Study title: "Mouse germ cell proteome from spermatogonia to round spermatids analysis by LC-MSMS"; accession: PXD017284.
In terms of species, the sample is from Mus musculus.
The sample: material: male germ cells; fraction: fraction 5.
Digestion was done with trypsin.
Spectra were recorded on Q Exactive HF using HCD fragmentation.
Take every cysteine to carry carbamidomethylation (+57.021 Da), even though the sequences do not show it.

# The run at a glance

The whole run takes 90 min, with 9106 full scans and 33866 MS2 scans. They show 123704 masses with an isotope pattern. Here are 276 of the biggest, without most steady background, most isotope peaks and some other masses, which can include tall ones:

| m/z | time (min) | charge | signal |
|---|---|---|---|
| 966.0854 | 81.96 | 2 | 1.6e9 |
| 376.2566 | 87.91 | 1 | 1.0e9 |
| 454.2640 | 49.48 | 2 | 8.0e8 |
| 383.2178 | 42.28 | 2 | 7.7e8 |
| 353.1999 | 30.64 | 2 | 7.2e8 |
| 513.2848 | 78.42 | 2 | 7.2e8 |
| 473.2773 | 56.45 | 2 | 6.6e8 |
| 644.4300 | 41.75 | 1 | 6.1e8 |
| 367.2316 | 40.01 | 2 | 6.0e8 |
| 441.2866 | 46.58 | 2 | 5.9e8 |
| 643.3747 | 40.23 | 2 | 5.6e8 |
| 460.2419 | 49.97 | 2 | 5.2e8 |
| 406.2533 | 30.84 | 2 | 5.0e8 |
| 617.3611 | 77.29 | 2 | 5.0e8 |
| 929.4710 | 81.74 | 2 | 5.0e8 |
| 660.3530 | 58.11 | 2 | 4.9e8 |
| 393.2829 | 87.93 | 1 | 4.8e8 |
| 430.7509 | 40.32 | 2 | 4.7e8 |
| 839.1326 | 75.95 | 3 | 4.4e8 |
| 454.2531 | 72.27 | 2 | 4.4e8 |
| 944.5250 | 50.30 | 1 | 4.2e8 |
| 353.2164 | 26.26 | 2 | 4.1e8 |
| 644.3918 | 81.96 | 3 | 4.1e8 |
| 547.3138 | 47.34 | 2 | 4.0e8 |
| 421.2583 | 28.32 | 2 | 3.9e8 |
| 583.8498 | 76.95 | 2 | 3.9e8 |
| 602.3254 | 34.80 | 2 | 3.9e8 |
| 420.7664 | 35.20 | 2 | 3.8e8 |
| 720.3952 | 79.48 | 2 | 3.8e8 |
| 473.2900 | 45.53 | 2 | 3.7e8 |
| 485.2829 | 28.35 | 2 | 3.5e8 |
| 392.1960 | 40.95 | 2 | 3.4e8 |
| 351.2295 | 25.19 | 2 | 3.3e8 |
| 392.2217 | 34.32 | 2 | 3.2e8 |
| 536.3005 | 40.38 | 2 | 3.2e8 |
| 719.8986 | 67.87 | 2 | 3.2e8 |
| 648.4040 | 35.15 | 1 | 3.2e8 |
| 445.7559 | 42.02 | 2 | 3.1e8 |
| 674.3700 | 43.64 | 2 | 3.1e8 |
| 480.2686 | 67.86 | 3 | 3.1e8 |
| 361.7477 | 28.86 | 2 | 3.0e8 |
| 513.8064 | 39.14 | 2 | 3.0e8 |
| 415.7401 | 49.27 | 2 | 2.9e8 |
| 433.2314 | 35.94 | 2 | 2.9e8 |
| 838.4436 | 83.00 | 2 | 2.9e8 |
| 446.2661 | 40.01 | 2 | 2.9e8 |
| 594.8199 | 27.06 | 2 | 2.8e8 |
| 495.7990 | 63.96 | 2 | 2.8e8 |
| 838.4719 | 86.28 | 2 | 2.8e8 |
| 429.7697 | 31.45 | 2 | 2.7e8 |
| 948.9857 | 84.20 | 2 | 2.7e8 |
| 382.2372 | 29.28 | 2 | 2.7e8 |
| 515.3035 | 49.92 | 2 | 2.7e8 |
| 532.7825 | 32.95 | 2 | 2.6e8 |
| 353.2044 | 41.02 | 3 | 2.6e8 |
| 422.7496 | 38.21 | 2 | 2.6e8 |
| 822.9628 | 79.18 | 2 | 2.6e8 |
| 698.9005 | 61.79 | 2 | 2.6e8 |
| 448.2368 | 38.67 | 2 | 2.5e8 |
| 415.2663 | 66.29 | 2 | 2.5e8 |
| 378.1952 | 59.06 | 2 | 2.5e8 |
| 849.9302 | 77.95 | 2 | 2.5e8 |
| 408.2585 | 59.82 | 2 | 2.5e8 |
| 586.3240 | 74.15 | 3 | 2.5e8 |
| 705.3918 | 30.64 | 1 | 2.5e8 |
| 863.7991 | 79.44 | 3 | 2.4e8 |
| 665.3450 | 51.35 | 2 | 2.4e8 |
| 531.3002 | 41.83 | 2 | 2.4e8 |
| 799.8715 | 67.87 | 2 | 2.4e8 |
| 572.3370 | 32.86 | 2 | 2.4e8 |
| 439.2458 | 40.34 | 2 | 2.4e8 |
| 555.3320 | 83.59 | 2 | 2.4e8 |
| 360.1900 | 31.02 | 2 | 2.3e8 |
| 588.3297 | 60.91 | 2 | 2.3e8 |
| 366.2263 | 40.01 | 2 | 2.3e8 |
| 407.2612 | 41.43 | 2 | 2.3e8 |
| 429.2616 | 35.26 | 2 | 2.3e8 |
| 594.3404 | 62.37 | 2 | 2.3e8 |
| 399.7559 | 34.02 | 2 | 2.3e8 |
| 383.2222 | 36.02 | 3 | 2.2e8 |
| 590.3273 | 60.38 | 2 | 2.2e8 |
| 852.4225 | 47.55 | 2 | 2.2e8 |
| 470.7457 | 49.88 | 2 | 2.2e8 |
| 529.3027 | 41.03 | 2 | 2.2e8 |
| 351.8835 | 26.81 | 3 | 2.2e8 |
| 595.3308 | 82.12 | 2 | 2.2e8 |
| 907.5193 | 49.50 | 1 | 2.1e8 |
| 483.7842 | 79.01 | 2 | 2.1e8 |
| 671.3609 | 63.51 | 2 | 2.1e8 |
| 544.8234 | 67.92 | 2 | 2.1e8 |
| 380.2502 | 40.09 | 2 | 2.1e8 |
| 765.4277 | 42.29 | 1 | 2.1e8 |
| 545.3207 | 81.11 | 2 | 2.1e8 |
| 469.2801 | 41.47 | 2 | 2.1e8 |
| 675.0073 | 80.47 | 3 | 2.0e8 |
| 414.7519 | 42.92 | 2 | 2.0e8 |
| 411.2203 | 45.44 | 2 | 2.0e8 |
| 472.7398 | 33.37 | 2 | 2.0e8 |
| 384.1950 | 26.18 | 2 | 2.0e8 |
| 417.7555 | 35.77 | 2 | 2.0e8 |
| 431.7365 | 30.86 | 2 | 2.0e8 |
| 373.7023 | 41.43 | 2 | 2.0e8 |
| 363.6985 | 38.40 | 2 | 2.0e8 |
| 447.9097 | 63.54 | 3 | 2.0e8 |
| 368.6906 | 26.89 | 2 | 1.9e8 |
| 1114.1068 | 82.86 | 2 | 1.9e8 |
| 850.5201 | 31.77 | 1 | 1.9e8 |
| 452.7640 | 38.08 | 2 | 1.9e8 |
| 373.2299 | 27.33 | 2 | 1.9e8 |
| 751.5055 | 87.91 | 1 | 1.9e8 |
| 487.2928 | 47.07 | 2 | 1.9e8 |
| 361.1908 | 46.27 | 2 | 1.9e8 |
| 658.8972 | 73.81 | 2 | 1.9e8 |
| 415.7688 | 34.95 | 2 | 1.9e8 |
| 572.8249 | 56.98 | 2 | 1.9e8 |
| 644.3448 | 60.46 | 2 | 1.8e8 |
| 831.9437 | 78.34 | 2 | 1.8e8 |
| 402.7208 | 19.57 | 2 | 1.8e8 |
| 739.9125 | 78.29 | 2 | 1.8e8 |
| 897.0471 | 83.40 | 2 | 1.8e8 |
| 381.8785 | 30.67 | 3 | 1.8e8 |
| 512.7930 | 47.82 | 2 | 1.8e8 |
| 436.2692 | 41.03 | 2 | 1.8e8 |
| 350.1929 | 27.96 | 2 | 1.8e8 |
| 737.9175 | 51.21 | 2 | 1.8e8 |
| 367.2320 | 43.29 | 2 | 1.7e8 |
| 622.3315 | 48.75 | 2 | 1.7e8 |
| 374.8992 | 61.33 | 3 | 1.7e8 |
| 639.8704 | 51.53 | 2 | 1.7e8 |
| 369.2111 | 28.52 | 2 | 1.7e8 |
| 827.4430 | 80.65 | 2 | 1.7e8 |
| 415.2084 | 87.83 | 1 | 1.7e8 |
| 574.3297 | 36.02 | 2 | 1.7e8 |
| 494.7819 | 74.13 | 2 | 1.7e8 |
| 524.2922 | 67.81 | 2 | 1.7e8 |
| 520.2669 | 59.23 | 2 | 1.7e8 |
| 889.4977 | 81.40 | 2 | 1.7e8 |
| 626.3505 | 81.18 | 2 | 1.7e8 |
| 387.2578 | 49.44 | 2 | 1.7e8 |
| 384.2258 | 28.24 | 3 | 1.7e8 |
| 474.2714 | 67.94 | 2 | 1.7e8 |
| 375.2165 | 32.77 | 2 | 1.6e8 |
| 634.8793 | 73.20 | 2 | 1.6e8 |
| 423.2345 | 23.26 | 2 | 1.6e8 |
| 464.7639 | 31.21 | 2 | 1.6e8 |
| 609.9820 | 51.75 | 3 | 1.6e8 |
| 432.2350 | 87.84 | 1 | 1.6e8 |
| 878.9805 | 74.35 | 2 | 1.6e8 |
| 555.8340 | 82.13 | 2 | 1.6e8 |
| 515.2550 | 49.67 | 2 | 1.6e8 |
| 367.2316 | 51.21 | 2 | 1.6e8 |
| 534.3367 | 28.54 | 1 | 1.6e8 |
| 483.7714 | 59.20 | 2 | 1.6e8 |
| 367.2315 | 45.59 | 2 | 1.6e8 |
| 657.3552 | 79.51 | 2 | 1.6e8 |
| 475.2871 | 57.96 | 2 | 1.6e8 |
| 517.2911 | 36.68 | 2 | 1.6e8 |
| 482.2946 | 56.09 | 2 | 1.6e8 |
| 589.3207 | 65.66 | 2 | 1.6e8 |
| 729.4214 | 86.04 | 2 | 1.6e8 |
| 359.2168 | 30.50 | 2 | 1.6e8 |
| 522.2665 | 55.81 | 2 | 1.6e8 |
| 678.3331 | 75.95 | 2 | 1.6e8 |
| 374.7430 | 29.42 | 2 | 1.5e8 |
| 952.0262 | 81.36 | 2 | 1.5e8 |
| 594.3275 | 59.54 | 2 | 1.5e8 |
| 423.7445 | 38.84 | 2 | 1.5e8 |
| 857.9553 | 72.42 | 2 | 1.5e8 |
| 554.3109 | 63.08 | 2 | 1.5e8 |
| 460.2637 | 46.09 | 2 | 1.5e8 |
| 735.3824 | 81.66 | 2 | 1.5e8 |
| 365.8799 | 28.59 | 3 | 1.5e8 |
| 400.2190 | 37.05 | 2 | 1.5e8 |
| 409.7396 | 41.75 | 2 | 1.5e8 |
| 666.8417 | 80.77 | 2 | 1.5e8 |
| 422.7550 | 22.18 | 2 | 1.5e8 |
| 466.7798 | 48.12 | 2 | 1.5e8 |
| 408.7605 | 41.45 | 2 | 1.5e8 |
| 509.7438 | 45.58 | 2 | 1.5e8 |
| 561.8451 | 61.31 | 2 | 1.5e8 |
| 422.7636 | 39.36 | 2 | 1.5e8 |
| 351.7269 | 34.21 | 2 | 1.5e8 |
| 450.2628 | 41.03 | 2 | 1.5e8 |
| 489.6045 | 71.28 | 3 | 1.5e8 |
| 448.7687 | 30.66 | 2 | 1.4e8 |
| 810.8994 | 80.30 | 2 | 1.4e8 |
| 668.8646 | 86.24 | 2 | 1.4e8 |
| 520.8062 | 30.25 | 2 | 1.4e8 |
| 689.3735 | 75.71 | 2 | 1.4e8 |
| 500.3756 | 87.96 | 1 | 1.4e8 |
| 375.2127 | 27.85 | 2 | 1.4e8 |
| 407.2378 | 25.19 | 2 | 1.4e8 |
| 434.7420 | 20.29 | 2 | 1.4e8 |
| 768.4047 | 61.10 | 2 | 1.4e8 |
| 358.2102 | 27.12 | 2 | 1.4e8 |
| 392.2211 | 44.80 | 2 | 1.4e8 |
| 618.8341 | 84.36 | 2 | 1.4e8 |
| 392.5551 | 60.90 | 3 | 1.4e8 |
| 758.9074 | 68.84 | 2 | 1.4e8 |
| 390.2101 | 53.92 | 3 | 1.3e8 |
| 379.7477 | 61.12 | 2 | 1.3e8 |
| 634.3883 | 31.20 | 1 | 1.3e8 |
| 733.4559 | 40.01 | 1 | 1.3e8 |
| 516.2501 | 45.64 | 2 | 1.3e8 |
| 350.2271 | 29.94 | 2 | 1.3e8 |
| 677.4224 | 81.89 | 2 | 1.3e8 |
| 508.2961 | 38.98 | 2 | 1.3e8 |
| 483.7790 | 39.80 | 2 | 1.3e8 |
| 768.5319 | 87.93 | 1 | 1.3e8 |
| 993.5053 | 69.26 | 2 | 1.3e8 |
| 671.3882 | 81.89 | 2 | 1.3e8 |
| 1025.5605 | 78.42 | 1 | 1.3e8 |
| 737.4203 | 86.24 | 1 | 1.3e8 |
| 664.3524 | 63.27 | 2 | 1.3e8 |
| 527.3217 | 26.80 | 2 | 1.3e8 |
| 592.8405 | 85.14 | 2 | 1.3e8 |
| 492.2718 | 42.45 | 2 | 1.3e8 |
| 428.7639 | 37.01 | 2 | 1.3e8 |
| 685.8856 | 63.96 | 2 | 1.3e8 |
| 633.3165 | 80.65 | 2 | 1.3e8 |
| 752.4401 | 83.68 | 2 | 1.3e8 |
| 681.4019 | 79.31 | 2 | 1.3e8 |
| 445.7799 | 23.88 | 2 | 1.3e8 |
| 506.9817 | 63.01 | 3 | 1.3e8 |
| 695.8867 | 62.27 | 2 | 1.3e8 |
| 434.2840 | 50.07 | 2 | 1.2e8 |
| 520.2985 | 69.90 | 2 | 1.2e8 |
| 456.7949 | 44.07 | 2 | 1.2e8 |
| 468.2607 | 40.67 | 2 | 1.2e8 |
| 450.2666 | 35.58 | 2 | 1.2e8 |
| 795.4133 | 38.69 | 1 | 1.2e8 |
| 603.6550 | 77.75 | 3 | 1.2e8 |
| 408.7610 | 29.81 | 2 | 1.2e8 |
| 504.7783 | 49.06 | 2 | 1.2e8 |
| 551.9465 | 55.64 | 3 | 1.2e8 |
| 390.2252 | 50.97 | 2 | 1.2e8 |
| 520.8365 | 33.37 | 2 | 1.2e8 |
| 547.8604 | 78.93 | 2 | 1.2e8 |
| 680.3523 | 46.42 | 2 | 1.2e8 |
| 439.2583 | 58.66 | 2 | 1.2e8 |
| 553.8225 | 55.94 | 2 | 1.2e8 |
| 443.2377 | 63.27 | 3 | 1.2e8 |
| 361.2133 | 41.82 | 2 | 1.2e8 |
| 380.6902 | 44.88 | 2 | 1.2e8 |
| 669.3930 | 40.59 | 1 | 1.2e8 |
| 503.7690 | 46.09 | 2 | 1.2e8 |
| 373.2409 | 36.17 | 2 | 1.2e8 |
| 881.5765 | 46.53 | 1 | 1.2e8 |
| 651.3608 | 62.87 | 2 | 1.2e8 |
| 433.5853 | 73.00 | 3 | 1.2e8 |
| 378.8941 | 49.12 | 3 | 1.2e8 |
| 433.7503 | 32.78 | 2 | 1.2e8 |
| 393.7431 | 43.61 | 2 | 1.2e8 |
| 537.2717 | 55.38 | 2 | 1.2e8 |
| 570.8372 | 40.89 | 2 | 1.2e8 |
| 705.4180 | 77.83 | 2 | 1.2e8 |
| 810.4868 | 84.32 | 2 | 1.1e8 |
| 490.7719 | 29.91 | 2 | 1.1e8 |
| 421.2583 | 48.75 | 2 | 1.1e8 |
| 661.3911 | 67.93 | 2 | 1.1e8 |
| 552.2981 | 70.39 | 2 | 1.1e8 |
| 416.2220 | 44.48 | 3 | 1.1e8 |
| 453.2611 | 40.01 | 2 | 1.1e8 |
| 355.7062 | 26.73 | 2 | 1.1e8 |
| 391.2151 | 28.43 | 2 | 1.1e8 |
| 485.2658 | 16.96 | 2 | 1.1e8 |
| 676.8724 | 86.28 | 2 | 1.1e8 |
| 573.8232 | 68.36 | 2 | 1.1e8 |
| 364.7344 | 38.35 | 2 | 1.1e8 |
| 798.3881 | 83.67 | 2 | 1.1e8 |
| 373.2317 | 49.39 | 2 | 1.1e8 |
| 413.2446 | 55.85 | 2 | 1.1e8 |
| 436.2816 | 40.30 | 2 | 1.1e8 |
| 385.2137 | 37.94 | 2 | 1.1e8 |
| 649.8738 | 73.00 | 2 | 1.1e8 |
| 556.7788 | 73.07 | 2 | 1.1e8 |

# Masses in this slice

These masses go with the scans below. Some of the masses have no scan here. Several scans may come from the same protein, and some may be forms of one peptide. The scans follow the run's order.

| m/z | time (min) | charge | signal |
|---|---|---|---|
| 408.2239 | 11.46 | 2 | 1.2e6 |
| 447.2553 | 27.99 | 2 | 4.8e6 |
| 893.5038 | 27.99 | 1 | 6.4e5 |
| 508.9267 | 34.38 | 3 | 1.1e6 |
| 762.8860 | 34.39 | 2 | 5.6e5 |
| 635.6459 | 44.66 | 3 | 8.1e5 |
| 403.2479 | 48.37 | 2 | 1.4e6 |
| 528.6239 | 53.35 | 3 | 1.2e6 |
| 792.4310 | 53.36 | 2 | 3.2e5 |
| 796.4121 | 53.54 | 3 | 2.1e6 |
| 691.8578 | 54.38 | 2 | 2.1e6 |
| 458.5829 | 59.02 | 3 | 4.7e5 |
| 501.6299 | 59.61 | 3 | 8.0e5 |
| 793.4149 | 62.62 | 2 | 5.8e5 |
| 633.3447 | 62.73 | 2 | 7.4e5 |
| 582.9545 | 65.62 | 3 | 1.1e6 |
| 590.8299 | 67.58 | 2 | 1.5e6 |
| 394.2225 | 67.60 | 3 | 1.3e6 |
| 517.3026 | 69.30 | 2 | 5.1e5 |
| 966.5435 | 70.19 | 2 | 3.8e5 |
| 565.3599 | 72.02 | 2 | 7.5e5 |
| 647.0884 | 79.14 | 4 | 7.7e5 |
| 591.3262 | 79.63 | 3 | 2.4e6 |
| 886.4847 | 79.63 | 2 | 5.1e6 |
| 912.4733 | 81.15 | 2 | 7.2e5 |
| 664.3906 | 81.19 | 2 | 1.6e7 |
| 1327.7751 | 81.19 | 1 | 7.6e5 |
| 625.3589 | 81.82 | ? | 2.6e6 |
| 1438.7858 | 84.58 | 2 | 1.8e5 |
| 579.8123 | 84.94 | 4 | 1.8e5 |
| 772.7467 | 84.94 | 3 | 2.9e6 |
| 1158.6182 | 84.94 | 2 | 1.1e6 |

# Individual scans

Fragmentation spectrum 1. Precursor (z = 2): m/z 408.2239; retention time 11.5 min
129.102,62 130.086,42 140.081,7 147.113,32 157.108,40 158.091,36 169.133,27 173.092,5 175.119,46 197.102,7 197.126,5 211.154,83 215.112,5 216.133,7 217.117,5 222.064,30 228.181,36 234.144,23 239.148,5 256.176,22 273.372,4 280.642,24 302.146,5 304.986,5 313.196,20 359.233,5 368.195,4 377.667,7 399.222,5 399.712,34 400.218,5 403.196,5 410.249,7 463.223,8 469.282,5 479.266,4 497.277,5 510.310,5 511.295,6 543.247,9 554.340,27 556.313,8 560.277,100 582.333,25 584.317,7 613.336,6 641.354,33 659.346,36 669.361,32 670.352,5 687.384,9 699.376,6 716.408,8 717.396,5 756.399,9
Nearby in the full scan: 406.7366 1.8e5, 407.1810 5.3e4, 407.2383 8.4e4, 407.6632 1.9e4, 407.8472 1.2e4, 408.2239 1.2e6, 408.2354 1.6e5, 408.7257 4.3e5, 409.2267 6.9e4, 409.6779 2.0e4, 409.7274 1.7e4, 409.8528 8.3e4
Interpreted peaks: {"157.108": "y1-H2O", "158.091": "y1-NH3", "175.119": "y1", "215.112": "y2-NH3", "228.181": "a2", "239.148": "b2-NH3", "256.176": "b2", "280.642": "y6++", "302.146": "y3-NH3", "399.222": "precursor-H2O++", "399.712": "precursor-NH3++", "410.249": "b4", "463.223": "y5", "479.266": "b5-H2O", "497.277": "b5", "543.247": "y6-NH3", "560.277": "y6", "584.317": "b6", "659.346": "y7"}
First choice: RVPGSSGR
Chance of being right: 99%
Could also be: none

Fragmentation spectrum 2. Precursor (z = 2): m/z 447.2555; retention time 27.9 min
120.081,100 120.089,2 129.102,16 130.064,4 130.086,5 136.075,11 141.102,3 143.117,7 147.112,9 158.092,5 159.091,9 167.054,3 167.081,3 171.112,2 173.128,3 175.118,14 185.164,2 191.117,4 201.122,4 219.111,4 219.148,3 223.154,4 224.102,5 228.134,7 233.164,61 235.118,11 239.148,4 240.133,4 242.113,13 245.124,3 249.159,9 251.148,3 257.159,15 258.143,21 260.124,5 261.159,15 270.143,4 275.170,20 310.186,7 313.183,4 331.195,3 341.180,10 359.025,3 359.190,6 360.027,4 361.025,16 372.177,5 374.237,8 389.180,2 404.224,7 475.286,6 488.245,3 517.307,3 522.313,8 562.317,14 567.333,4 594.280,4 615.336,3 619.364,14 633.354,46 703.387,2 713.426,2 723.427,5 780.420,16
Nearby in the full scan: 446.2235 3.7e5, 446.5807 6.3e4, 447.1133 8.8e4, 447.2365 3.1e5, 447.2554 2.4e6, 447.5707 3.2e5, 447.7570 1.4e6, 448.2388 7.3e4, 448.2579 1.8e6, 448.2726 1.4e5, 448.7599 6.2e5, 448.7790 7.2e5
Interpreted peaks: {"120.081": "Imm-F", "129.102": "y1-H2O", "130.086": "y1-NH3", "147.112": "y1", "173.128": "int TV-CO", "191.117": "int FA-CO", "201.122": "int TV", "219.111": "int FA", "228.134": "int VQ", "233.164": "a2", "242.113": "int AST-H2O", "257.159": "y2-H2O", "258.143": "y2-NH3", "260.124": "int AST", "261.159": "b2", "275.170": "y2", "359.190": "int ASTV", "374.237": "y3", "475.286": "y4", "562.317": "y5", "633.354": "y6", "780.420": "y7"}
First choice: LFASTVQK
Chance of being right: 99%
Could also be: none

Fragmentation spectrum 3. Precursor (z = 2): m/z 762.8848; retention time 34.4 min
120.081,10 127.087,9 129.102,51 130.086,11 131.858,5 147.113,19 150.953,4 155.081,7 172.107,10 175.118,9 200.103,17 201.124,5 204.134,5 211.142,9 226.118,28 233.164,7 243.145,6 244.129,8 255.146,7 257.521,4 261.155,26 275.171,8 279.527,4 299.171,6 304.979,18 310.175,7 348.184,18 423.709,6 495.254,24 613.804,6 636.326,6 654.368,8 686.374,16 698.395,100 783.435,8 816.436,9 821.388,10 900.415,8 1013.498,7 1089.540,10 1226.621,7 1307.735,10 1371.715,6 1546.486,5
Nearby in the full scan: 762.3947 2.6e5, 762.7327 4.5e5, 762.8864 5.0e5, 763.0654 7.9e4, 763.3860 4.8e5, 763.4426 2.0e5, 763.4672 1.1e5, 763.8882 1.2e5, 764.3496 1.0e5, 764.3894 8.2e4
Interpreted peaks: {"120.081": "Imm-F", "129.102": "y1-H2O", "130.086": "y1-NH3", "147.113": "y1", "172.107": "a2", "200.103": "b2", "243.145": "y2-H2O", "244.129": "y2-NH3", "261.155": "y2", "299.171": "b3", "348.184": "y3", "423.709": "b7++", "495.254": "y4", "613.804": "y10++", "816.436": "y7", "900.415": "b8-NH3", "1013.498": "b9-NH3", "1089.540": "y9", "1226.621": "y10"}
First choice: QAVHCIHAIFSNK
Chance of being right: 99%
Could also be: none

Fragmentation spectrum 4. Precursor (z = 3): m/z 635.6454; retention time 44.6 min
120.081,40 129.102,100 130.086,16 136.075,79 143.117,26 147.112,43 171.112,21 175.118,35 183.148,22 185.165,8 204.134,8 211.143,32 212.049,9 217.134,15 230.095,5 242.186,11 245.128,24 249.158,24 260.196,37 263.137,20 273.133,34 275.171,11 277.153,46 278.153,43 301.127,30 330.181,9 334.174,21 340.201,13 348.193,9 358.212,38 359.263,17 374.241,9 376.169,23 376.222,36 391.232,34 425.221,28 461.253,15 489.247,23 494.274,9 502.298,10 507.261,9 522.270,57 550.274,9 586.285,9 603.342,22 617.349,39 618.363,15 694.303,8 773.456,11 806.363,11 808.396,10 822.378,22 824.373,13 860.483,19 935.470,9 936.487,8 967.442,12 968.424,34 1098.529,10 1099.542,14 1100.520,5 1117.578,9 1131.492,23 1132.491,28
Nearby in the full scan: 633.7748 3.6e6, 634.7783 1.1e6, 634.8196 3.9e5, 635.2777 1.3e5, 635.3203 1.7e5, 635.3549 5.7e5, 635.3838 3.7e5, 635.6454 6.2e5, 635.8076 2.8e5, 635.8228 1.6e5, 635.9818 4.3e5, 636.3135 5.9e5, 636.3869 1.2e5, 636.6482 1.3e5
Interpreted peaks: {"120.081": "Imm-F", "129.102": "y1-H2O", "130.086": "y1-NH3", "147.112": "y1", "242.186": "y2-H2O", "260.196": "y2", "374.241": "y3", "494.274": "b4", "502.298": "y5", "550.274": "y11-H2O++", "603.342": "y6", "773.456": "y8", "860.483": "y9", "1099.542": "y11-H2O", "1100.520": "y11-NH3", "1117.578": "y11", "1132.491": "b9"}
First choice: KDIHFM[+15.9949]PCSGLTGANIK
Chance of being right: 50%
Could also be: KDIHFM[+15.9949]PCSGLTGANLK (50%)
The sequence fits with Ile and with Leu.

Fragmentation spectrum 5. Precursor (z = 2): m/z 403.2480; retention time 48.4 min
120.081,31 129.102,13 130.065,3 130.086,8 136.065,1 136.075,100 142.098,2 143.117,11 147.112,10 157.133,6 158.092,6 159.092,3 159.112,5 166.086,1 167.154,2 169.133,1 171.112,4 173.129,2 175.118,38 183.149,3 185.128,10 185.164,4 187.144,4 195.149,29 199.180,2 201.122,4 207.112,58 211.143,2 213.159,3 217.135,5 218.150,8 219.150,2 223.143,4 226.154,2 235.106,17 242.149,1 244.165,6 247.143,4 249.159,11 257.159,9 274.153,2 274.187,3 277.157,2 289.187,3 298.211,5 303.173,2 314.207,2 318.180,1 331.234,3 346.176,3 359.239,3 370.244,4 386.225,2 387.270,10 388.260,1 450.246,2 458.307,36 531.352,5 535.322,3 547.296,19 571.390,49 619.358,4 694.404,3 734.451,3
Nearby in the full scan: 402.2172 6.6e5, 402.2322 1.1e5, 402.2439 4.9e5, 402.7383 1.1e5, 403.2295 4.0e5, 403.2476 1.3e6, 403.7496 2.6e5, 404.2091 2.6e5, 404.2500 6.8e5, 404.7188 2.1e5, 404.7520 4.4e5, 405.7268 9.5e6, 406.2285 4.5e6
Interpreted peaks: {"136.075": "Imm-Y", "157.133": "int LA-CO", "158.092": "y1-NH3", "175.118": "y1", "185.128": "int LA", "185.164": "int LV-CO", "207.112": "a2", "213.159": "int LV", "235.106": "b2", "257.159": "y2-NH3", "274.187": "y2", "298.211": "int LAL", "370.244": "y3-NH3", "387.270": "y3", "458.307": "y4", "571.390": "y5", "734.451": "y6"}
First choice: AYLALVR
Chance of being right: 99%
Could also be: none

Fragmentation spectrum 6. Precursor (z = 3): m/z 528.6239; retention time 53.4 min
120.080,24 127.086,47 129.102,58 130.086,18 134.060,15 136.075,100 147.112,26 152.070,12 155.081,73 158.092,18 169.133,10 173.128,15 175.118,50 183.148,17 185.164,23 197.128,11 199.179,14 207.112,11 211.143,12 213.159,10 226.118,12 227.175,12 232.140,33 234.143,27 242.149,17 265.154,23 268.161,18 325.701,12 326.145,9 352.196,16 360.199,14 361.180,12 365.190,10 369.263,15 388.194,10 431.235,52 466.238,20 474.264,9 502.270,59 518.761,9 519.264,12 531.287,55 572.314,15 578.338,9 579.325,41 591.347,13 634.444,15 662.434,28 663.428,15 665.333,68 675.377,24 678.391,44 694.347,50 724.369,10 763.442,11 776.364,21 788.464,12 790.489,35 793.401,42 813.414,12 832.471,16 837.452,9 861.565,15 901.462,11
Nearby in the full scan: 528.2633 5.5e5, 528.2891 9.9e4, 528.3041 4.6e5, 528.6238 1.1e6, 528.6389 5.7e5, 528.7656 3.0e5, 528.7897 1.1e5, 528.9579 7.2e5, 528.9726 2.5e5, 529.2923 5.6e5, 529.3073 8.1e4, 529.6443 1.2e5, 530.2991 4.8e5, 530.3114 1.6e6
Interpreted peaks: {"136.075": "Imm-Y", "158.092": "y1-NH3", "175.118": "y1", "197.128": "b2-H2O", "232.140": "y2", "352.196": "b3", "360.199": "y3", "365.190": "int LHN", "431.235": "y4", "466.238": "b4", "502.270": "y5", "579.325": "b5", "665.333": "y6", "678.391": "b6", "776.364": "y7-NH3", "793.401": "y7"}
First choice: TLHNLVIQYAAQGR
Chance of being right: 99%
Could also be: none

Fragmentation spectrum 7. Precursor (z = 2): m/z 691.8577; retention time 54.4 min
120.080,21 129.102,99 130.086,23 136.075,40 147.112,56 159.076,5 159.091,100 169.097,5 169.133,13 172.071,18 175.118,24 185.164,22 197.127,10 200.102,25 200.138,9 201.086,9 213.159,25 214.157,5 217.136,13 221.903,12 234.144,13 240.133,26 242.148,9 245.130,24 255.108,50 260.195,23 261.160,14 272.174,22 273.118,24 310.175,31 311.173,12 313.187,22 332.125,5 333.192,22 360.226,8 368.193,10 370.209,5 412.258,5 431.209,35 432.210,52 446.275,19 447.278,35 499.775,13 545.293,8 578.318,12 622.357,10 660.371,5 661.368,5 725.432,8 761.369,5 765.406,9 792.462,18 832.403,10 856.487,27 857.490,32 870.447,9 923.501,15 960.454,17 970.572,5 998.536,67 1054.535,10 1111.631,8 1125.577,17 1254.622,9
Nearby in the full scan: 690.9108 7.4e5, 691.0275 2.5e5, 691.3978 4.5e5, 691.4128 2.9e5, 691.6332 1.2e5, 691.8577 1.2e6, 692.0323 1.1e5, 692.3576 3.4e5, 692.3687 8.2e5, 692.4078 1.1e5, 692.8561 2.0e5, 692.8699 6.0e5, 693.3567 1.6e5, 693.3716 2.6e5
Interpreted peaks: {"129.102": "y1-H2O", "130.086": "y1-NH3", "136.075": "Imm-Y", "147.112": "y1", "240.133": "b2-H2O", "242.148": "int GLA", "310.175": "y2", "311.173": "b3-H2O", "313.187": "int LAQ", "332.125": "int EAM", "370.209": "int GLAQ", "622.357": "y5", "761.369": "b7", "792.462": "y7", "832.403": "b8", "923.501": "y8", "960.454": "b9", "1054.535": "y9", "1125.577": "y10", "1254.622": "y11"}
First choice: KEAMMGLAQLYK
Chance of being right: 50%
Could also be: KEAMMGLAQIYK (50%)
The sequence fits with Ile and with Leu.

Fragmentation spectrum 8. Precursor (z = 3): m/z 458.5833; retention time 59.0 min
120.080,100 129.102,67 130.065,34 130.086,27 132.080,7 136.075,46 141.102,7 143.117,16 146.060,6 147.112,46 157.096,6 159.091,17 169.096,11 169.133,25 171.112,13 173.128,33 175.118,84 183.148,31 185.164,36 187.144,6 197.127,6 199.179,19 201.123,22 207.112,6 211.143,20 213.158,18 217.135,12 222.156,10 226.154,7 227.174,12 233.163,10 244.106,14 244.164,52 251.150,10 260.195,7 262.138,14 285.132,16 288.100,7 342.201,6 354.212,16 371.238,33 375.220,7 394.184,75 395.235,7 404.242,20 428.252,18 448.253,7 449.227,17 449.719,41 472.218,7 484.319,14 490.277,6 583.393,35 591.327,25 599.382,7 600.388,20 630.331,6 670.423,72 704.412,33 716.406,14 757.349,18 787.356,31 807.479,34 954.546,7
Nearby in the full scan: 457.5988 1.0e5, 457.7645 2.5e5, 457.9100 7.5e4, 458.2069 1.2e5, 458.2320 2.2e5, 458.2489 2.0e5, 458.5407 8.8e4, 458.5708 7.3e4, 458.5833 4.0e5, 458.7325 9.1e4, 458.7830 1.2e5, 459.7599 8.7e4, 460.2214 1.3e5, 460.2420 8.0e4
Interpreted peaks: {"120.080": "Imm-F", "173.128": "a2", "175.118": "y1", "201.123": "b2", "354.212": "y3-NH3", "371.238": "y3", "395.235": "y7-H2O++", "404.242": "y7++", "484.319": "y4", "583.393": "y5", "630.331": "y11++", "670.423": "y6", "807.479": "y7", "954.546": "y8"}
First choice: LSSMFHSVIPVR isolated at M+1
Chance of being right: 99%
Could also be: none

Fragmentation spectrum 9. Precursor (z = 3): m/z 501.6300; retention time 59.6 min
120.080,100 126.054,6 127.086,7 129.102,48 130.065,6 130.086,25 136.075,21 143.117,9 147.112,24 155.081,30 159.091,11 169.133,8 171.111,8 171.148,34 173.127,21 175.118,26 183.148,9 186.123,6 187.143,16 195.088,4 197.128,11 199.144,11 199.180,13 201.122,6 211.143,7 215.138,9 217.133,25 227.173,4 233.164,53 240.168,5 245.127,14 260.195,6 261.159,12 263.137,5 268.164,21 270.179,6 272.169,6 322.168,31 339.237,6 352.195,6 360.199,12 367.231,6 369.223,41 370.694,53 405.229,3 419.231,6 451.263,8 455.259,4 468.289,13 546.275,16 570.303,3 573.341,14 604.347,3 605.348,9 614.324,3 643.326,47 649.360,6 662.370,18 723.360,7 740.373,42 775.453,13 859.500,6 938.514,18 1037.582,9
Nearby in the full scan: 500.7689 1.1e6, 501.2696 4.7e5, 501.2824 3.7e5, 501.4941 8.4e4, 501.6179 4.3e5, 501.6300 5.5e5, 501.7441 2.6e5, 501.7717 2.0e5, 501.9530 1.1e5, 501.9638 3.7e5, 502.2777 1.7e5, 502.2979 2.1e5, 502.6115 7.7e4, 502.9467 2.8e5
Interpreted peaks: {"136.075": "Imm-Y", "171.148": "a2", "175.118": "y1", "199.144": "b2", "268.164": "int PGI", "270.179": "int GIV", "272.169": "y2", "352.195": "y3-NH3", "367.231": "int VPGI", "369.223": "y3", "451.263": "y4-NH3", "468.289": "y4", "604.347": "y11++", "605.348": "y5", "662.370": "y6", "775.453": "y7", "938.514": "y8", "1037.582": "y9"}
First choice: VVPGIVYLGHVPPR
Chance of being right: 99%
Could also be: none
Looks chimeric with: IFPPWGQR/2 at m/z 500.77, with b2 261.159, y3 360.199, b4 455.259, y4 546.275, y5 643.326

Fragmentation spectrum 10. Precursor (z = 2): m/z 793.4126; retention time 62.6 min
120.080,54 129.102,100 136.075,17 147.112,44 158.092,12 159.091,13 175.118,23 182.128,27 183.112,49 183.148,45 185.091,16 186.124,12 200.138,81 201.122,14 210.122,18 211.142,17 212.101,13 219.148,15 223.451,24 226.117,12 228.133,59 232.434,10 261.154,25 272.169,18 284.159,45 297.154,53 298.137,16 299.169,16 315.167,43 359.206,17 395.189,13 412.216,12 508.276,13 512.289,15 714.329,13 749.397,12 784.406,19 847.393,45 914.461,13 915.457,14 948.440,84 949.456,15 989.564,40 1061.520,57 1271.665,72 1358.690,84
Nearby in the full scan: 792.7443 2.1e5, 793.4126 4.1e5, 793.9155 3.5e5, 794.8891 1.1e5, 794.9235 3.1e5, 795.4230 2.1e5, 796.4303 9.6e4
Interpreted peaks: {"158.092": "y1-NH3", "159.091": "Imm-W", "175.118": "y1", "183.148": "int PL-CO", "185.091": "int SP", "200.138": "a2", "210.122": "b2-H2O", "211.142": "int PL", "228.133": "b2", "272.169": "y2", "284.159": "int VSP", "297.154": "b3-H2O", "298.137": "b3-NH3", "315.167": "b3", "359.206": "y3", "395.189": "b4-NH3", "412.216": "b4", "508.276": "b5-NH3", "784.406": "precursor-H2O++", "847.393": "y7", "948.440": "y8", "1061.520": "y9", "1271.665": "y11", "1358.690": "y12"}
First choice: QVSPLLTSQSWSPR
Chance of being right: 99%
Could also be: none

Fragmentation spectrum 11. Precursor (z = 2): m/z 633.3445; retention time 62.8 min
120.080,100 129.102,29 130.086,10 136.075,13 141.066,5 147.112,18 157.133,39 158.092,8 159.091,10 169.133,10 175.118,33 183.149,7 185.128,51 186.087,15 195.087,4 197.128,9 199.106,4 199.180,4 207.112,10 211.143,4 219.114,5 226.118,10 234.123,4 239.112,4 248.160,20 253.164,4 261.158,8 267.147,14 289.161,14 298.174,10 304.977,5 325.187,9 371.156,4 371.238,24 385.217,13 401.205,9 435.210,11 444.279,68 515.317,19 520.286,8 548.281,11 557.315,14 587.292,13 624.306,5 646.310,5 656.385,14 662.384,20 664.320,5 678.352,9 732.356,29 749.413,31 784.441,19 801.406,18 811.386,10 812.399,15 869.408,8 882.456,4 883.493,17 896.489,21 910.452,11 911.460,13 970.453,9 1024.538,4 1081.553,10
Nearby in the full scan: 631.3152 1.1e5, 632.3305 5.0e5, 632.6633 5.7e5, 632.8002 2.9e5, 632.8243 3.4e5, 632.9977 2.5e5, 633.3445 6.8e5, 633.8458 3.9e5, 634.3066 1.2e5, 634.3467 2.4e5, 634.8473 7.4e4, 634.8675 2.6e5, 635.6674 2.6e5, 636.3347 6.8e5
Interpreted peaks: {"120.080": "Imm-F", "129.102": "y1-H2O", "130.086": "y1-NH3", "147.112": "y1", "157.133": "a2", "158.092": "int AN-CO", "169.133": "int PV-CO", "185.128": "b2", "186.087": "int AN", "197.128": "int PV", "248.160": "y2", "298.174": "int PVT", "444.279": "y4", "515.317": "y5", "662.384": "y6", "749.413": "y7", "896.489": "y8", "1081.553": "y10"}
First choice: LAANFSFAPVTK
Chance of being right: 99%
Could also be: none

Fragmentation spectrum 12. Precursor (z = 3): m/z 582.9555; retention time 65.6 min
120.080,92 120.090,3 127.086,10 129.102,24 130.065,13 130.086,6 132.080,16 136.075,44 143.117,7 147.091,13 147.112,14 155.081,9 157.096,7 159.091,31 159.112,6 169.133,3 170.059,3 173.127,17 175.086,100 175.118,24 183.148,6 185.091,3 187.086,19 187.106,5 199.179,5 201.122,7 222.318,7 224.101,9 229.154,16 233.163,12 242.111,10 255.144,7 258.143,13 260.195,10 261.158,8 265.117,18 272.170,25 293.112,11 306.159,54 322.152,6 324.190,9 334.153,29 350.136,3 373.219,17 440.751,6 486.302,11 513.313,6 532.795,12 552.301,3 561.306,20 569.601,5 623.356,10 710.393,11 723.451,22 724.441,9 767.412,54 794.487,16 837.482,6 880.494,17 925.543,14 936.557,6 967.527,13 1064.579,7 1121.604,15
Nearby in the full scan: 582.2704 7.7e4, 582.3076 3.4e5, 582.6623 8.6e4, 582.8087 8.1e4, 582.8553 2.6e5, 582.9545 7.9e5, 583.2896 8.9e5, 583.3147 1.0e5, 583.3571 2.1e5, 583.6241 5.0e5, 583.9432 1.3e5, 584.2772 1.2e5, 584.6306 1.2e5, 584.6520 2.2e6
Interpreted peaks: {"120.080": "Imm-F", "127.086": "int GP-CO", "136.075": "Imm-Y", "155.081": "int GP", "157.096": "int PS-CO", "159.091": "Imm-W", "173.127": "int SL-CO", "175.118": "y1", "185.091": "int PS", "201.122": "int SL", "224.101": "int GPS-H2O", "242.111": "int GPS", "255.144": "y2-NH3", "258.143": "int SLG", "265.117": "int YE-CO", "272.170": "y2", "293.112": "int YE", "306.159": "a2", "334.153": "b2", "350.136": "int YEG", "373.219": "y3", "440.751": "y8++", "486.302": "y4", "532.795": "y10++", "552.301": "y11-H2O++", "561.306": "y11++", "623.356": "y5", "710.393": "y6", "767.412": "y7", "880.494": "y8", "967.527": "y9", "1064.579": "y10", "1121.604": "y11"}
First choice: FWYEGPSLGSHLTPR
Chance of being right: 99%
Could also be: none

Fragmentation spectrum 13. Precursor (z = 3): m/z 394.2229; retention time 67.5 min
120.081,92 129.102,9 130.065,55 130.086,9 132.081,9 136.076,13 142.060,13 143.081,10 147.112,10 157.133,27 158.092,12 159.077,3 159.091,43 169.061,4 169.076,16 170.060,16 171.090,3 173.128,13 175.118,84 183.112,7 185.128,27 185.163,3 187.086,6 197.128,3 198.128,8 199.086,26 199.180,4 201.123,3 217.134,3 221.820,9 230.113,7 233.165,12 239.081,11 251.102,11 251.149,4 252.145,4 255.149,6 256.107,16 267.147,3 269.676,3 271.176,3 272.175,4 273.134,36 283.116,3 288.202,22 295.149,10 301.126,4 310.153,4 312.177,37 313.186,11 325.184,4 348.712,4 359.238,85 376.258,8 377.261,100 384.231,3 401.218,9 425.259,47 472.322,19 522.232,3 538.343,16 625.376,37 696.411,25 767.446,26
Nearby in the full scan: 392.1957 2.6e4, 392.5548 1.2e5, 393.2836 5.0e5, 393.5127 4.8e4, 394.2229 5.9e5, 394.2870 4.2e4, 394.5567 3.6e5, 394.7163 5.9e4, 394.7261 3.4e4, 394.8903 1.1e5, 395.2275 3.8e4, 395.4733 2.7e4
Interpreted peaks: {"158.092": "y1-NH3", "159.091": "Imm-W", "175.118": "y1", "230.113": "int AAS", "269.676": "y4++", "273.134": "a2", "283.116": "b2-H2O", "295.149": "y2-NH3", "301.126": "b2", "312.177": "y2", "348.712": "y6++", "384.231": "y7++", "425.259": "y3", "538.343": "y4", "625.376": "y5", "696.411": "y6", "767.446": "y7"}
First choice: NWLAASLLHR
Chance of being right: 99%
Could also be: none

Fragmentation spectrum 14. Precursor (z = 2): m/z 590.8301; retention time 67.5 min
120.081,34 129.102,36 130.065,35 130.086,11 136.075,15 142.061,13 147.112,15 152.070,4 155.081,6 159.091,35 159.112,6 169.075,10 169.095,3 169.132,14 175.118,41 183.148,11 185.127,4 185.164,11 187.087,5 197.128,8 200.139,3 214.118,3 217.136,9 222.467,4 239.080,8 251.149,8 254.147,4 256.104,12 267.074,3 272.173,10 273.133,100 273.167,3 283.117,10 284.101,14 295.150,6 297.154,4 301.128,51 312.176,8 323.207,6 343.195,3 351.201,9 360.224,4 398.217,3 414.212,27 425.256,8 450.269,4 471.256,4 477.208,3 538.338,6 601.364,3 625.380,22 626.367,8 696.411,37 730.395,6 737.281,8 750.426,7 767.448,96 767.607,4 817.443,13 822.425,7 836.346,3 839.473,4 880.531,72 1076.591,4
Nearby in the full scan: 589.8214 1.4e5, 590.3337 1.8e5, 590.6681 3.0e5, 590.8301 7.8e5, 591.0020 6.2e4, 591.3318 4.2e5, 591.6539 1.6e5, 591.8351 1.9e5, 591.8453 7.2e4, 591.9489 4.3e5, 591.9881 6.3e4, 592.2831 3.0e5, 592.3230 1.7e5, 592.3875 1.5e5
The same neutral mass as scan 13, at another charge and at about the same time. The peaks in common include scan 13's b2, y1, y2, y3, y4, y5, y6 and y7.
Interpreted peaks: {"159.091": "Imm-W", "175.118": "y1", "185.127": "int LA", "251.149": "int LH", "273.133": "a2", "283.117": "b2-H2O", "284.101": "b2-NH3", "295.150": "y2-NH3", "301.128": "b2", "312.176": "y2", "343.195": "int LAAS", "414.212": "b3", "425.256": "y3", "538.338": "y4", "625.380": "y5", "696.411": "y6", "750.426": "y7-NH3", "767.448": "y7", "880.531": "y8"}
First choice: NWLAASLLHR
Chance of being right: 99%
Could also be: none

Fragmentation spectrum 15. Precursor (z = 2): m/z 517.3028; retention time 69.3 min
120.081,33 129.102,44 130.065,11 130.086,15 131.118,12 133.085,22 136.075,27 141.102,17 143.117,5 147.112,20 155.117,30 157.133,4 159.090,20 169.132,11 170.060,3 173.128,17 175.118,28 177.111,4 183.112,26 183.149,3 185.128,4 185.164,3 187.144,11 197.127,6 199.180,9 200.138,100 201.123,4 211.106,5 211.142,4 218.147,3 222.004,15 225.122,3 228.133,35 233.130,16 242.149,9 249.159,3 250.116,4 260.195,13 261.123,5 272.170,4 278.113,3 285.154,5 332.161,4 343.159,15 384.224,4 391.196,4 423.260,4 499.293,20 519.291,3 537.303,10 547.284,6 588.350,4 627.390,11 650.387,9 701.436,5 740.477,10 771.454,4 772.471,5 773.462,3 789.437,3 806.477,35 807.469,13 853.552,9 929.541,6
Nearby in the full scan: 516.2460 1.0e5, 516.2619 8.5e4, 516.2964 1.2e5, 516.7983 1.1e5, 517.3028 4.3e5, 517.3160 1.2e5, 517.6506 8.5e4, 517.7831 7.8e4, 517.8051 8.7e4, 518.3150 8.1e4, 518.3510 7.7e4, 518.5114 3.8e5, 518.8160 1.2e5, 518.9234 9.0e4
Interpreted peaks: {"129.102": "y1-H2O", "130.086": "y1-NH3", "136.075": "Imm-Y", "147.112": "y1", "200.138": "a2", "211.106": "b2-NH3", "228.133": "b2", "260.195": "y2", "285.154": "b3", "384.224": "b4", "391.196": "int LNY", "423.260": "y3", "519.291": "y4-H2O", "537.303": "y4", "650.387": "y5", "806.477": "y7"}
First choice: NIGVLNYLK
Chance of being right: 99%
Could also be: none

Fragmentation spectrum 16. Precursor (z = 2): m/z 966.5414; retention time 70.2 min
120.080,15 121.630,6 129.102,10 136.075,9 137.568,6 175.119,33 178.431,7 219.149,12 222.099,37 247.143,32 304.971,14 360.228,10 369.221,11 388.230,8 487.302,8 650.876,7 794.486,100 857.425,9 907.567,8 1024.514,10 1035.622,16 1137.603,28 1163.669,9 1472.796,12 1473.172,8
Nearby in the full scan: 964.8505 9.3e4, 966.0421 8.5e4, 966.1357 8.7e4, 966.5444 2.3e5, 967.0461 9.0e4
Interpreted peaks: {"120.080": "Imm-F", "175.119": "y1", "219.149": "a2", "247.143": "b2", "360.228": "b3", "388.230": "y3", "487.302": "y4", "650.876": "y11++", "794.486": "y7", "907.567": "y8", "1024.514": "b9", "1035.622": "y9", "1137.603": "b10", "1163.669": "y10", "1472.796": "y13"}
First choice: FVLVGDHQQLPPLVVNR isolated at M+1
Chance of being right: 99%
Could also be: none

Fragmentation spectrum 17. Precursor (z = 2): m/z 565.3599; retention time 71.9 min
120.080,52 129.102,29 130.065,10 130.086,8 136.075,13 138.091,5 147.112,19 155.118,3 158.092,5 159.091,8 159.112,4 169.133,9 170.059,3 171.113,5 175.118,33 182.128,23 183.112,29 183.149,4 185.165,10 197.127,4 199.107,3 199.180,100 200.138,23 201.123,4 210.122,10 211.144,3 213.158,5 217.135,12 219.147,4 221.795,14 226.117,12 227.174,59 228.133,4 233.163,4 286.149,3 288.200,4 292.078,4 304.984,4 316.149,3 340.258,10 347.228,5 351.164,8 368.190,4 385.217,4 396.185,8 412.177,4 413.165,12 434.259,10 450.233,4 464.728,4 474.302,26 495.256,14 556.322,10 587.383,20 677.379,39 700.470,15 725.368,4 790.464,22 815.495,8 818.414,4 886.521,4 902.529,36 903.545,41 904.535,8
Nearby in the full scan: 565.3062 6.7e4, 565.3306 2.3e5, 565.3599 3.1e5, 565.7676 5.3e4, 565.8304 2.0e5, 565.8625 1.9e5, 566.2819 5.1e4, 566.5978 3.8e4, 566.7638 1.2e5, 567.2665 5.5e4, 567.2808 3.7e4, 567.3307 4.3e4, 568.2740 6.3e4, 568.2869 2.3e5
Interpreted peaks: {"129.102": "y1-H2O", "130.086": "y1-NH3", "147.112": "y1", "199.180": "a2", "227.174": "b2", "340.258": "b3", "347.228": "y3", "434.259": "y4", "677.379": "y7", "790.464": "y8", "886.521": "y9-NH3", "903.545": "y9"}
First choice: LILLGSVSSLK
Chance of being right: 99%
Could also be: none

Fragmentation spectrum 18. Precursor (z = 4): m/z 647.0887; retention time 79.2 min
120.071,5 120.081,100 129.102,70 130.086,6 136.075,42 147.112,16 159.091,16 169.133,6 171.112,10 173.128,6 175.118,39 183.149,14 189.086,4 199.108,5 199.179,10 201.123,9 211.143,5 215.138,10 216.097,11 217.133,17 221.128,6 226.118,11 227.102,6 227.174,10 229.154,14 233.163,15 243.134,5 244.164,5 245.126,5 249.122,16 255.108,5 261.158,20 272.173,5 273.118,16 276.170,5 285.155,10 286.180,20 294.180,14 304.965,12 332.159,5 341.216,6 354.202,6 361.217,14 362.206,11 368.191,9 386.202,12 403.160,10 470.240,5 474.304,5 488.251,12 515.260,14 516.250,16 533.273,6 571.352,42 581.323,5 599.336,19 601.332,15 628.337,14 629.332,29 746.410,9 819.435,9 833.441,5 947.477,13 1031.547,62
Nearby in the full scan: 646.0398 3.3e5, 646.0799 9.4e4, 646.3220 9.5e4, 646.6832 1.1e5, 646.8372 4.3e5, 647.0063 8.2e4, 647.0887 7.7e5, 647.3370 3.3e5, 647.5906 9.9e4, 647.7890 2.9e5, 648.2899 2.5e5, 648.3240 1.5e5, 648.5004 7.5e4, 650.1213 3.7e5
Interpreted peaks: {"120.081": "Imm-F", "136.075": "Imm-Y", "173.128": "int IS-CO", "175.118": "y1", "183.149": "int PI-CO", "201.123": "int IS", "211.143": "int PI", "215.138": "int LE-CO", "217.133": "int PF-CO", "226.118": "b2-H2O", "227.102": "b2-NH3", "233.163": "int LF-CO", "243.134": "int LE", "245.126": "int PF", "261.158": "int LF", "276.170": "int FK", "286.180": "y5++", "332.159": "int PFS", "361.217": "y3", "474.304": "y4", "571.352": "y5", "581.323": "b5-H2O", "599.336": "b5", "746.410": "b6", "819.435": "y14++", "833.441": "b7", "947.477": "b8", "1031.547": "y9"}
First choice: KDLELFSNPFSFKPEYAPISVR isolated at M+1
Chance of being right: 90%
Could also be: none

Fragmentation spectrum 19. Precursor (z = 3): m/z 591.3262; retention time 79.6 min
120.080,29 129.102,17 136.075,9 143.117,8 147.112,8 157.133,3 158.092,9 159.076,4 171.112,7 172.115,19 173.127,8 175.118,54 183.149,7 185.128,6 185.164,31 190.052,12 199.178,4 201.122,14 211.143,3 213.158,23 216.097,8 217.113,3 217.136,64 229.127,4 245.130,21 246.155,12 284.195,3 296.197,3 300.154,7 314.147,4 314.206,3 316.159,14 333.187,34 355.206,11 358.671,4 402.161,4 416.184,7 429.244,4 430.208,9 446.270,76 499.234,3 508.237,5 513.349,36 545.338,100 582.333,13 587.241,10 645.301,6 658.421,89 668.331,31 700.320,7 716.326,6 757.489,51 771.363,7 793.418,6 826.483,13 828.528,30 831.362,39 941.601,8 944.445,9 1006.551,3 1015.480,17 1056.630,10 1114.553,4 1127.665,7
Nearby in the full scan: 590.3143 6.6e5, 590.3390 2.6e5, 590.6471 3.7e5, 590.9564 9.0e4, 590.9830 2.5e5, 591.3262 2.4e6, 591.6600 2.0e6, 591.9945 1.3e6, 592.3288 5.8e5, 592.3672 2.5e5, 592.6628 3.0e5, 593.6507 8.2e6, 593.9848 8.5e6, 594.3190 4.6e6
Interpreted peaks: {"143.117": "int IG-CO", "157.133": "int LA-CO", "158.092": "y1-NH3", "159.076": "int AS", "171.112": "int IG", "173.127": "int IS-CO", "175.118": "y1", "185.128": "int LA", "185.164": "int VL-CO", "201.122": "int IS", "213.158": "int VL", "216.097": "int SQ", "217.136": "a2", "229.127": "y2-NH3", "245.130": "b2", "246.155": "y2", "284.195": "int LAV", "300.154": "int ADL", "316.159": "y3-NH3", "333.187": "y3", "402.161": "int SQAD", "429.244": "y4-NH3", "430.208": "b5", "446.270": "y4", "499.234": "b6-H2O", "545.338": "y5", "645.301": "b7", "658.421": "y6", "716.326": "b8", "757.489": "y7", "828.528": "y8", "831.362": "b9", "941.601": "y9", "944.445": "b10", "1015.480": "b11", "1056.630": "y10", "1114.553": "b12", "1127.665": "y11"}
First choice: MIGGASQADLAVLVISAR
Chance of being right: 99%
Could also be: none

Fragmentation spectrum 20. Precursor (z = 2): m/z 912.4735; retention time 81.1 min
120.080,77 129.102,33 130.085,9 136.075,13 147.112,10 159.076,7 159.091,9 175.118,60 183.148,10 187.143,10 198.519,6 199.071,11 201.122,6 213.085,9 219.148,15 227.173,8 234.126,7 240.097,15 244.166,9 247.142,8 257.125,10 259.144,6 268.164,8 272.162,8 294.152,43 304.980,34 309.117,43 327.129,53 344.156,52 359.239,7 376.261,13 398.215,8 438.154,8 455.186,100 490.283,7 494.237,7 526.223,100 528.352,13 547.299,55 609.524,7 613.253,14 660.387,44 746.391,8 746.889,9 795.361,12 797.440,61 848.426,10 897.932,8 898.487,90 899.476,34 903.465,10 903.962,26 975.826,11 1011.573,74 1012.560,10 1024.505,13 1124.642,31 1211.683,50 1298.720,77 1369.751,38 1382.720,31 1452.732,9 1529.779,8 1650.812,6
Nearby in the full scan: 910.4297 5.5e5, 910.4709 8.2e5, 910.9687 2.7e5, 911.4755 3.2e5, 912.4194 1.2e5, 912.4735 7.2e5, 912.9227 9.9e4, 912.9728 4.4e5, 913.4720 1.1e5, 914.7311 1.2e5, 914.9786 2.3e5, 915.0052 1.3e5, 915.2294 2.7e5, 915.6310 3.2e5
Interpreted peaks: {"159.076": "int AS", "175.118": "y1", "199.071": "b2", "201.122": "int SL", "227.173": "int LL", "257.125": "int QQ", "309.117": "b3-H2O", "327.129": "b3", "344.156": "int SQQ", "359.239": "y3", "438.154": "b4-NH3", "455.186": "b4", "490.283": "y4", "526.223": "b5", "547.299": "y5", "613.253": "b6", "660.387": "y6", "795.361": "b8-H2O", "797.440": "y7", "898.487": "y8", "903.465": "precursor-H2O++", "903.962": "precursor-NH3++", "1011.573": "y9", "1124.642": "y10", "1211.683": "y11", "1298.720": "y12", "1369.751": "y13"}
First choice: [-17.0265]-QSQQASSLLTHLGMLAR
Chance of being right: 99%
Could also be: none

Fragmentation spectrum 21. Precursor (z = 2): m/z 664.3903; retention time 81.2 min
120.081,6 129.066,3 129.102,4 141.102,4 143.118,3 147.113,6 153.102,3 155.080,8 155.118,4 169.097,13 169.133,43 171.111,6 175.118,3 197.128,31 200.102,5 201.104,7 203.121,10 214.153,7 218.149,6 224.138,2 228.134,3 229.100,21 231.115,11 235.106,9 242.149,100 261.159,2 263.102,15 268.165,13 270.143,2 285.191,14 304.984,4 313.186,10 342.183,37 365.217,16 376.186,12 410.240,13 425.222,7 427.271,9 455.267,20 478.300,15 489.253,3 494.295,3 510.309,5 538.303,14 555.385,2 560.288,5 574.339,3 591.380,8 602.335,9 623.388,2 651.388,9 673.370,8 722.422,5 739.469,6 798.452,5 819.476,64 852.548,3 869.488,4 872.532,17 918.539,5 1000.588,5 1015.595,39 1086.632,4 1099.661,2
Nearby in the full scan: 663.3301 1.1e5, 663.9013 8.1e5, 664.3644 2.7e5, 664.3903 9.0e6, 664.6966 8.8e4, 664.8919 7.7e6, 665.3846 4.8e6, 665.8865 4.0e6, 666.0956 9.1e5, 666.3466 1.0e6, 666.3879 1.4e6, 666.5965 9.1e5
Interpreted peaks: {"120.081": "Imm-F", "129.066": "b2", "129.102": "y1-H2O", "141.102": "int AP-CO", "143.118": "int GL-CO", "147.113": "y1", "169.097": "int AP", "169.133": "int PV-CO", "171.111": "int GL", "197.128": "int PV", "201.104": "int PM-CO", "214.153": "a3", "218.149": "y2", "224.138": "b3-H2O", "229.100": "int PM", "242.149": "b3", "261.159": "int IF", "268.165": "int APV", "285.191": "a4", "313.186": "b4", "342.183": "int PMI", "365.217": "y3", "410.240": "b5", "425.222": "int PVPM", "455.267": "int PMII", "478.300": "y4", "538.303": "int PVPMI", "591.380": "y5", "602.335": "int PMIIF", "651.388": "int PVPMII", "673.370": "int PMIIFA", "722.422": "y6", "819.476": "y7", "918.539": "y8", "1015.595": "y9", "1086.632": "y10"}
First choice: AGLAPVPMIIFAK
Chance of being right: 99%
Could also be: none

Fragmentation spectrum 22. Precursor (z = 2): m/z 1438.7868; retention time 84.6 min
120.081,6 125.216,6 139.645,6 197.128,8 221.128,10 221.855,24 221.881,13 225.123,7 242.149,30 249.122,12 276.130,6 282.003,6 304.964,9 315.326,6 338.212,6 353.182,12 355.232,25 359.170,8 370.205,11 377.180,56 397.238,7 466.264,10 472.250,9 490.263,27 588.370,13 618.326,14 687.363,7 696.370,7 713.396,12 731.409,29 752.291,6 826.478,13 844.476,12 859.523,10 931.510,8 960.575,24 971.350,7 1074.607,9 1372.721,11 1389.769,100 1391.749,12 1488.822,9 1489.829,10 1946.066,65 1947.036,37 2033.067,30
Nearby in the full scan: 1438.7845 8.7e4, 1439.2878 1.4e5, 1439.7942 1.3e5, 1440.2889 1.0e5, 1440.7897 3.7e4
Interpreted peaks: {"120.081": "Imm-F", "197.128": "int VP", "221.128": "a2", "242.149": "int QL", "249.122": "b2", "276.130": "int FQ", "355.232": "int LQL", "359.170": "b3-H2O", "370.205": "int QLQ", "377.180": "b3", "472.250": "b4-H2O", "490.263": "b4", "588.370": "y5", "618.326": "b5", "713.396": "b6-H2O", "731.409": "b6", "826.478": "b7-H2O", "844.476": "b7", "859.523": "y8", "931.510": "b8", "960.575": "y9", "1074.607": "y10", "1372.721": "y13-NH3", "1389.769": "y13", "1488.822": "y14", "1489.829": "y14 M+1", "1946.066": "y19", "2033.067": "y20"}
First choice: TFQLQLLSPSSSVVPAFNTGTITQVIK
Chance of being right: 99%
Could also be: none

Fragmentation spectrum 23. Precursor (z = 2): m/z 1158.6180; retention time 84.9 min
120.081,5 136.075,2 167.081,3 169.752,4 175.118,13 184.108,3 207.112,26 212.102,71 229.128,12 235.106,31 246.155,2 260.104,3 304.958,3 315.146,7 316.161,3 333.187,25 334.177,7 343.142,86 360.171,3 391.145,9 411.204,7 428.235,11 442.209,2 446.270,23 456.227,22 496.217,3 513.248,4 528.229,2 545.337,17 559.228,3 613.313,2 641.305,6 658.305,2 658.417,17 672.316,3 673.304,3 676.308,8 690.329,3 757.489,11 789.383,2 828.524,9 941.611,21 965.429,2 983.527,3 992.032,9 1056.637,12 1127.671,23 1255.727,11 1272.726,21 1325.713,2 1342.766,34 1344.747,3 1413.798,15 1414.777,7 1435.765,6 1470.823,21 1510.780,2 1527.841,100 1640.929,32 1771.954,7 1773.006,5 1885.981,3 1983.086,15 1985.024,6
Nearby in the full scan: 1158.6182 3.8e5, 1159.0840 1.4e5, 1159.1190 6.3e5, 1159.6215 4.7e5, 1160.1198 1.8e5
Relative to scan 19, this peptide measures about 544.26 Da heavier. The peaks in common include scan 19's y4, y5, y6, y7, y8, y9, y10 and y11. Shifted by that mass: that scan's b2 to 789.383 (b7 here).
Interpreted peaks: {"120.081": "Imm-F", "175.118": "y1", "184.108": "int PN-CO", "207.112": "a2", "212.102": "int PN", "229.128": "y2-NH3", "235.106": "b2", "246.155": "y2", "316.161": "b3-H2O", "333.187": "y3", "334.177": "b3", "343.142": "int PNM", "442.209": "int VPNM", "446.270": "y4", "456.227": "int PNMI", "513.248": "int PNMIG", "545.337": "y5", "658.305": "b6-H2O", "658.417": "y6", "676.308": "b6", "757.489": "y7", "789.383": "b7", "828.524": "y8", "941.611": "y9", "983.527": "y20-NH3++", "992.032": "y20++", "1056.637": "y10", "1127.671": "y11", "1255.727": "y12", "1342.766": "y13", "1413.798": "y14", "1470.823": "y15", "1527.841": "y16", "1640.929": "y17", "1771.954": "y18"}
First choice: SFVPNMIGGASQADLAVLVISAR
Chance of being right: 99%
Could also be: none

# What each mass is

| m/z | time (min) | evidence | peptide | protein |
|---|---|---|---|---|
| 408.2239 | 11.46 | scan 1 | RVPGSSGR | Oxsr1 |
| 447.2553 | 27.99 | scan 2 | LFASTVQK | Entpd4 |
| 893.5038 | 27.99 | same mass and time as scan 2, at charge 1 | LFASTVQK | Entpd4 |
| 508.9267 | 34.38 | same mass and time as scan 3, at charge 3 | QAVHCIHAIFSNK | Pds5a |
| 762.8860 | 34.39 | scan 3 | QAVHCIHAIFSNK | Pds5a |
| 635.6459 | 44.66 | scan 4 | KDIHFM[+15.9949]PCSGLTGANIK (I or L uncertain) | Gspt1 (or a close relative) |
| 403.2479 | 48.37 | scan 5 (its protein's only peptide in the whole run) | AYLALVR | Iqank1 (or a close relative) (rests on one peptide) |
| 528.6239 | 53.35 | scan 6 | TLHNLVIQYAAQGR | Klc4 |
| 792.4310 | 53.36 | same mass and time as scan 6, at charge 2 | TLHNLVIQYAAQGR | Klc4 |
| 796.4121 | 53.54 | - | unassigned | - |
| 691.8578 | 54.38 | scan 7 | KEAMMGLAQLYK (I or L uncertain) | Pds5a (or a close relative) |
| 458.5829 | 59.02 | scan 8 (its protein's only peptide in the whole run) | LSSMFHSVIPVR isolated at M+1 | Pot1b (rests on one peptide) |
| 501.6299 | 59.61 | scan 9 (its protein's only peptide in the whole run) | VVPGIVYLGHVPPR | Abt1 (rests on one peptide) |
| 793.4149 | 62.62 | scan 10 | QVSPLLTSQSWSPR | Marf1 |
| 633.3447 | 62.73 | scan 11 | LAANFSFAPVTK | Marf1 |
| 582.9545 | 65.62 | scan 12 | FWYEGPSLGSHLTPR | Rbfa |
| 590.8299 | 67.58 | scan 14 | NWLAASLLHR | Dna2 |
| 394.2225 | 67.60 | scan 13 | NWLAASLLHR | Dna2 |
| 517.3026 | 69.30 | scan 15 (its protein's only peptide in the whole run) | NIGVLNYLK | Taf1a (rests on one peptide) |
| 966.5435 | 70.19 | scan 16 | FVLVGDHQQLPPLVVNR isolated at M+1 | Dna2 |
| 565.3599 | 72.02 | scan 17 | LILLGSVSSLK | Dna2 |
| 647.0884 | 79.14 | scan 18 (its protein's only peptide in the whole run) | KDLELFSNPFSFKPEYAPISVR isolated at M+1 | Epm2aip1 (rests on one peptide) |
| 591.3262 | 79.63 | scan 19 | MIGGASQADLAVLVISAR | Gspt1 (or a close relative) |
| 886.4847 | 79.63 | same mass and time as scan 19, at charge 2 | MIGGASQADLAVLVISAR | Gspt1 (or a close relative) |
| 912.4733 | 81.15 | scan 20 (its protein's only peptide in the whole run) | [-17.0265]-QSQQASSLLTHLGMLAR | Zfyve26 (rests on one peptide) |
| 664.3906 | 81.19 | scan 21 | AGLAPVPMIIFAK | Urod |
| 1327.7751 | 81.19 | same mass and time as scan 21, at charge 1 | AGLAPVPMIIFAK | Urod |
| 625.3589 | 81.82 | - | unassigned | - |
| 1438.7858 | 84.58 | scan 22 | TFQLQLLSPSSSVVPAFNTGTITQVIK | Ap1g1 |
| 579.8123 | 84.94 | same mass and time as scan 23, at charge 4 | SFVPNMIGGASQADLAVLVISAR | Gspt1 (or a close relative) |
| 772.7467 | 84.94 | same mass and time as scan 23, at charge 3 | SFVPNMIGGASQADLAVLVISAR | Gspt1 (or a close relative) |
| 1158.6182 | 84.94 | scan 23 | SFVPNMIGGASQADLAVLVISAR | Gspt1 (or a close relative) |

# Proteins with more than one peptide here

- Scans 3 and 7: 2 peptides of Sister chromatid cohesion protein PDS5 homolog A (Pds5a, Q6A026). These scans cover residues 415-426 and 737-749 of its 1332 residues. 1 of the peptides could also come from a close relative.
- Scans 4, 19 and 23: 3 peptides of Eukaryotic peptide chain release factor GTP-binding subunit ERF3A (Gspt1, Q8R050). These scans cover residues 301-323 and 391-407 of its 636 residues. Each could also come from a close relative.
- Scans 10 and 11: 2 peptides of Meiosis regulator and mRNA stability factor 1 (Marf1, Q8BJ34). These scans cover residues 743-756 and 1718-1729 of its 1730 residues.
- Scans 13, 14, 16 and 17: 3 peptides of DNA replication ATP-dependent helicase/nuclease DNA2 (Dna2, Q6ZQJ5). These scans cover residues 360-369, 783-799 and 1013-1023 of its 1062 residues.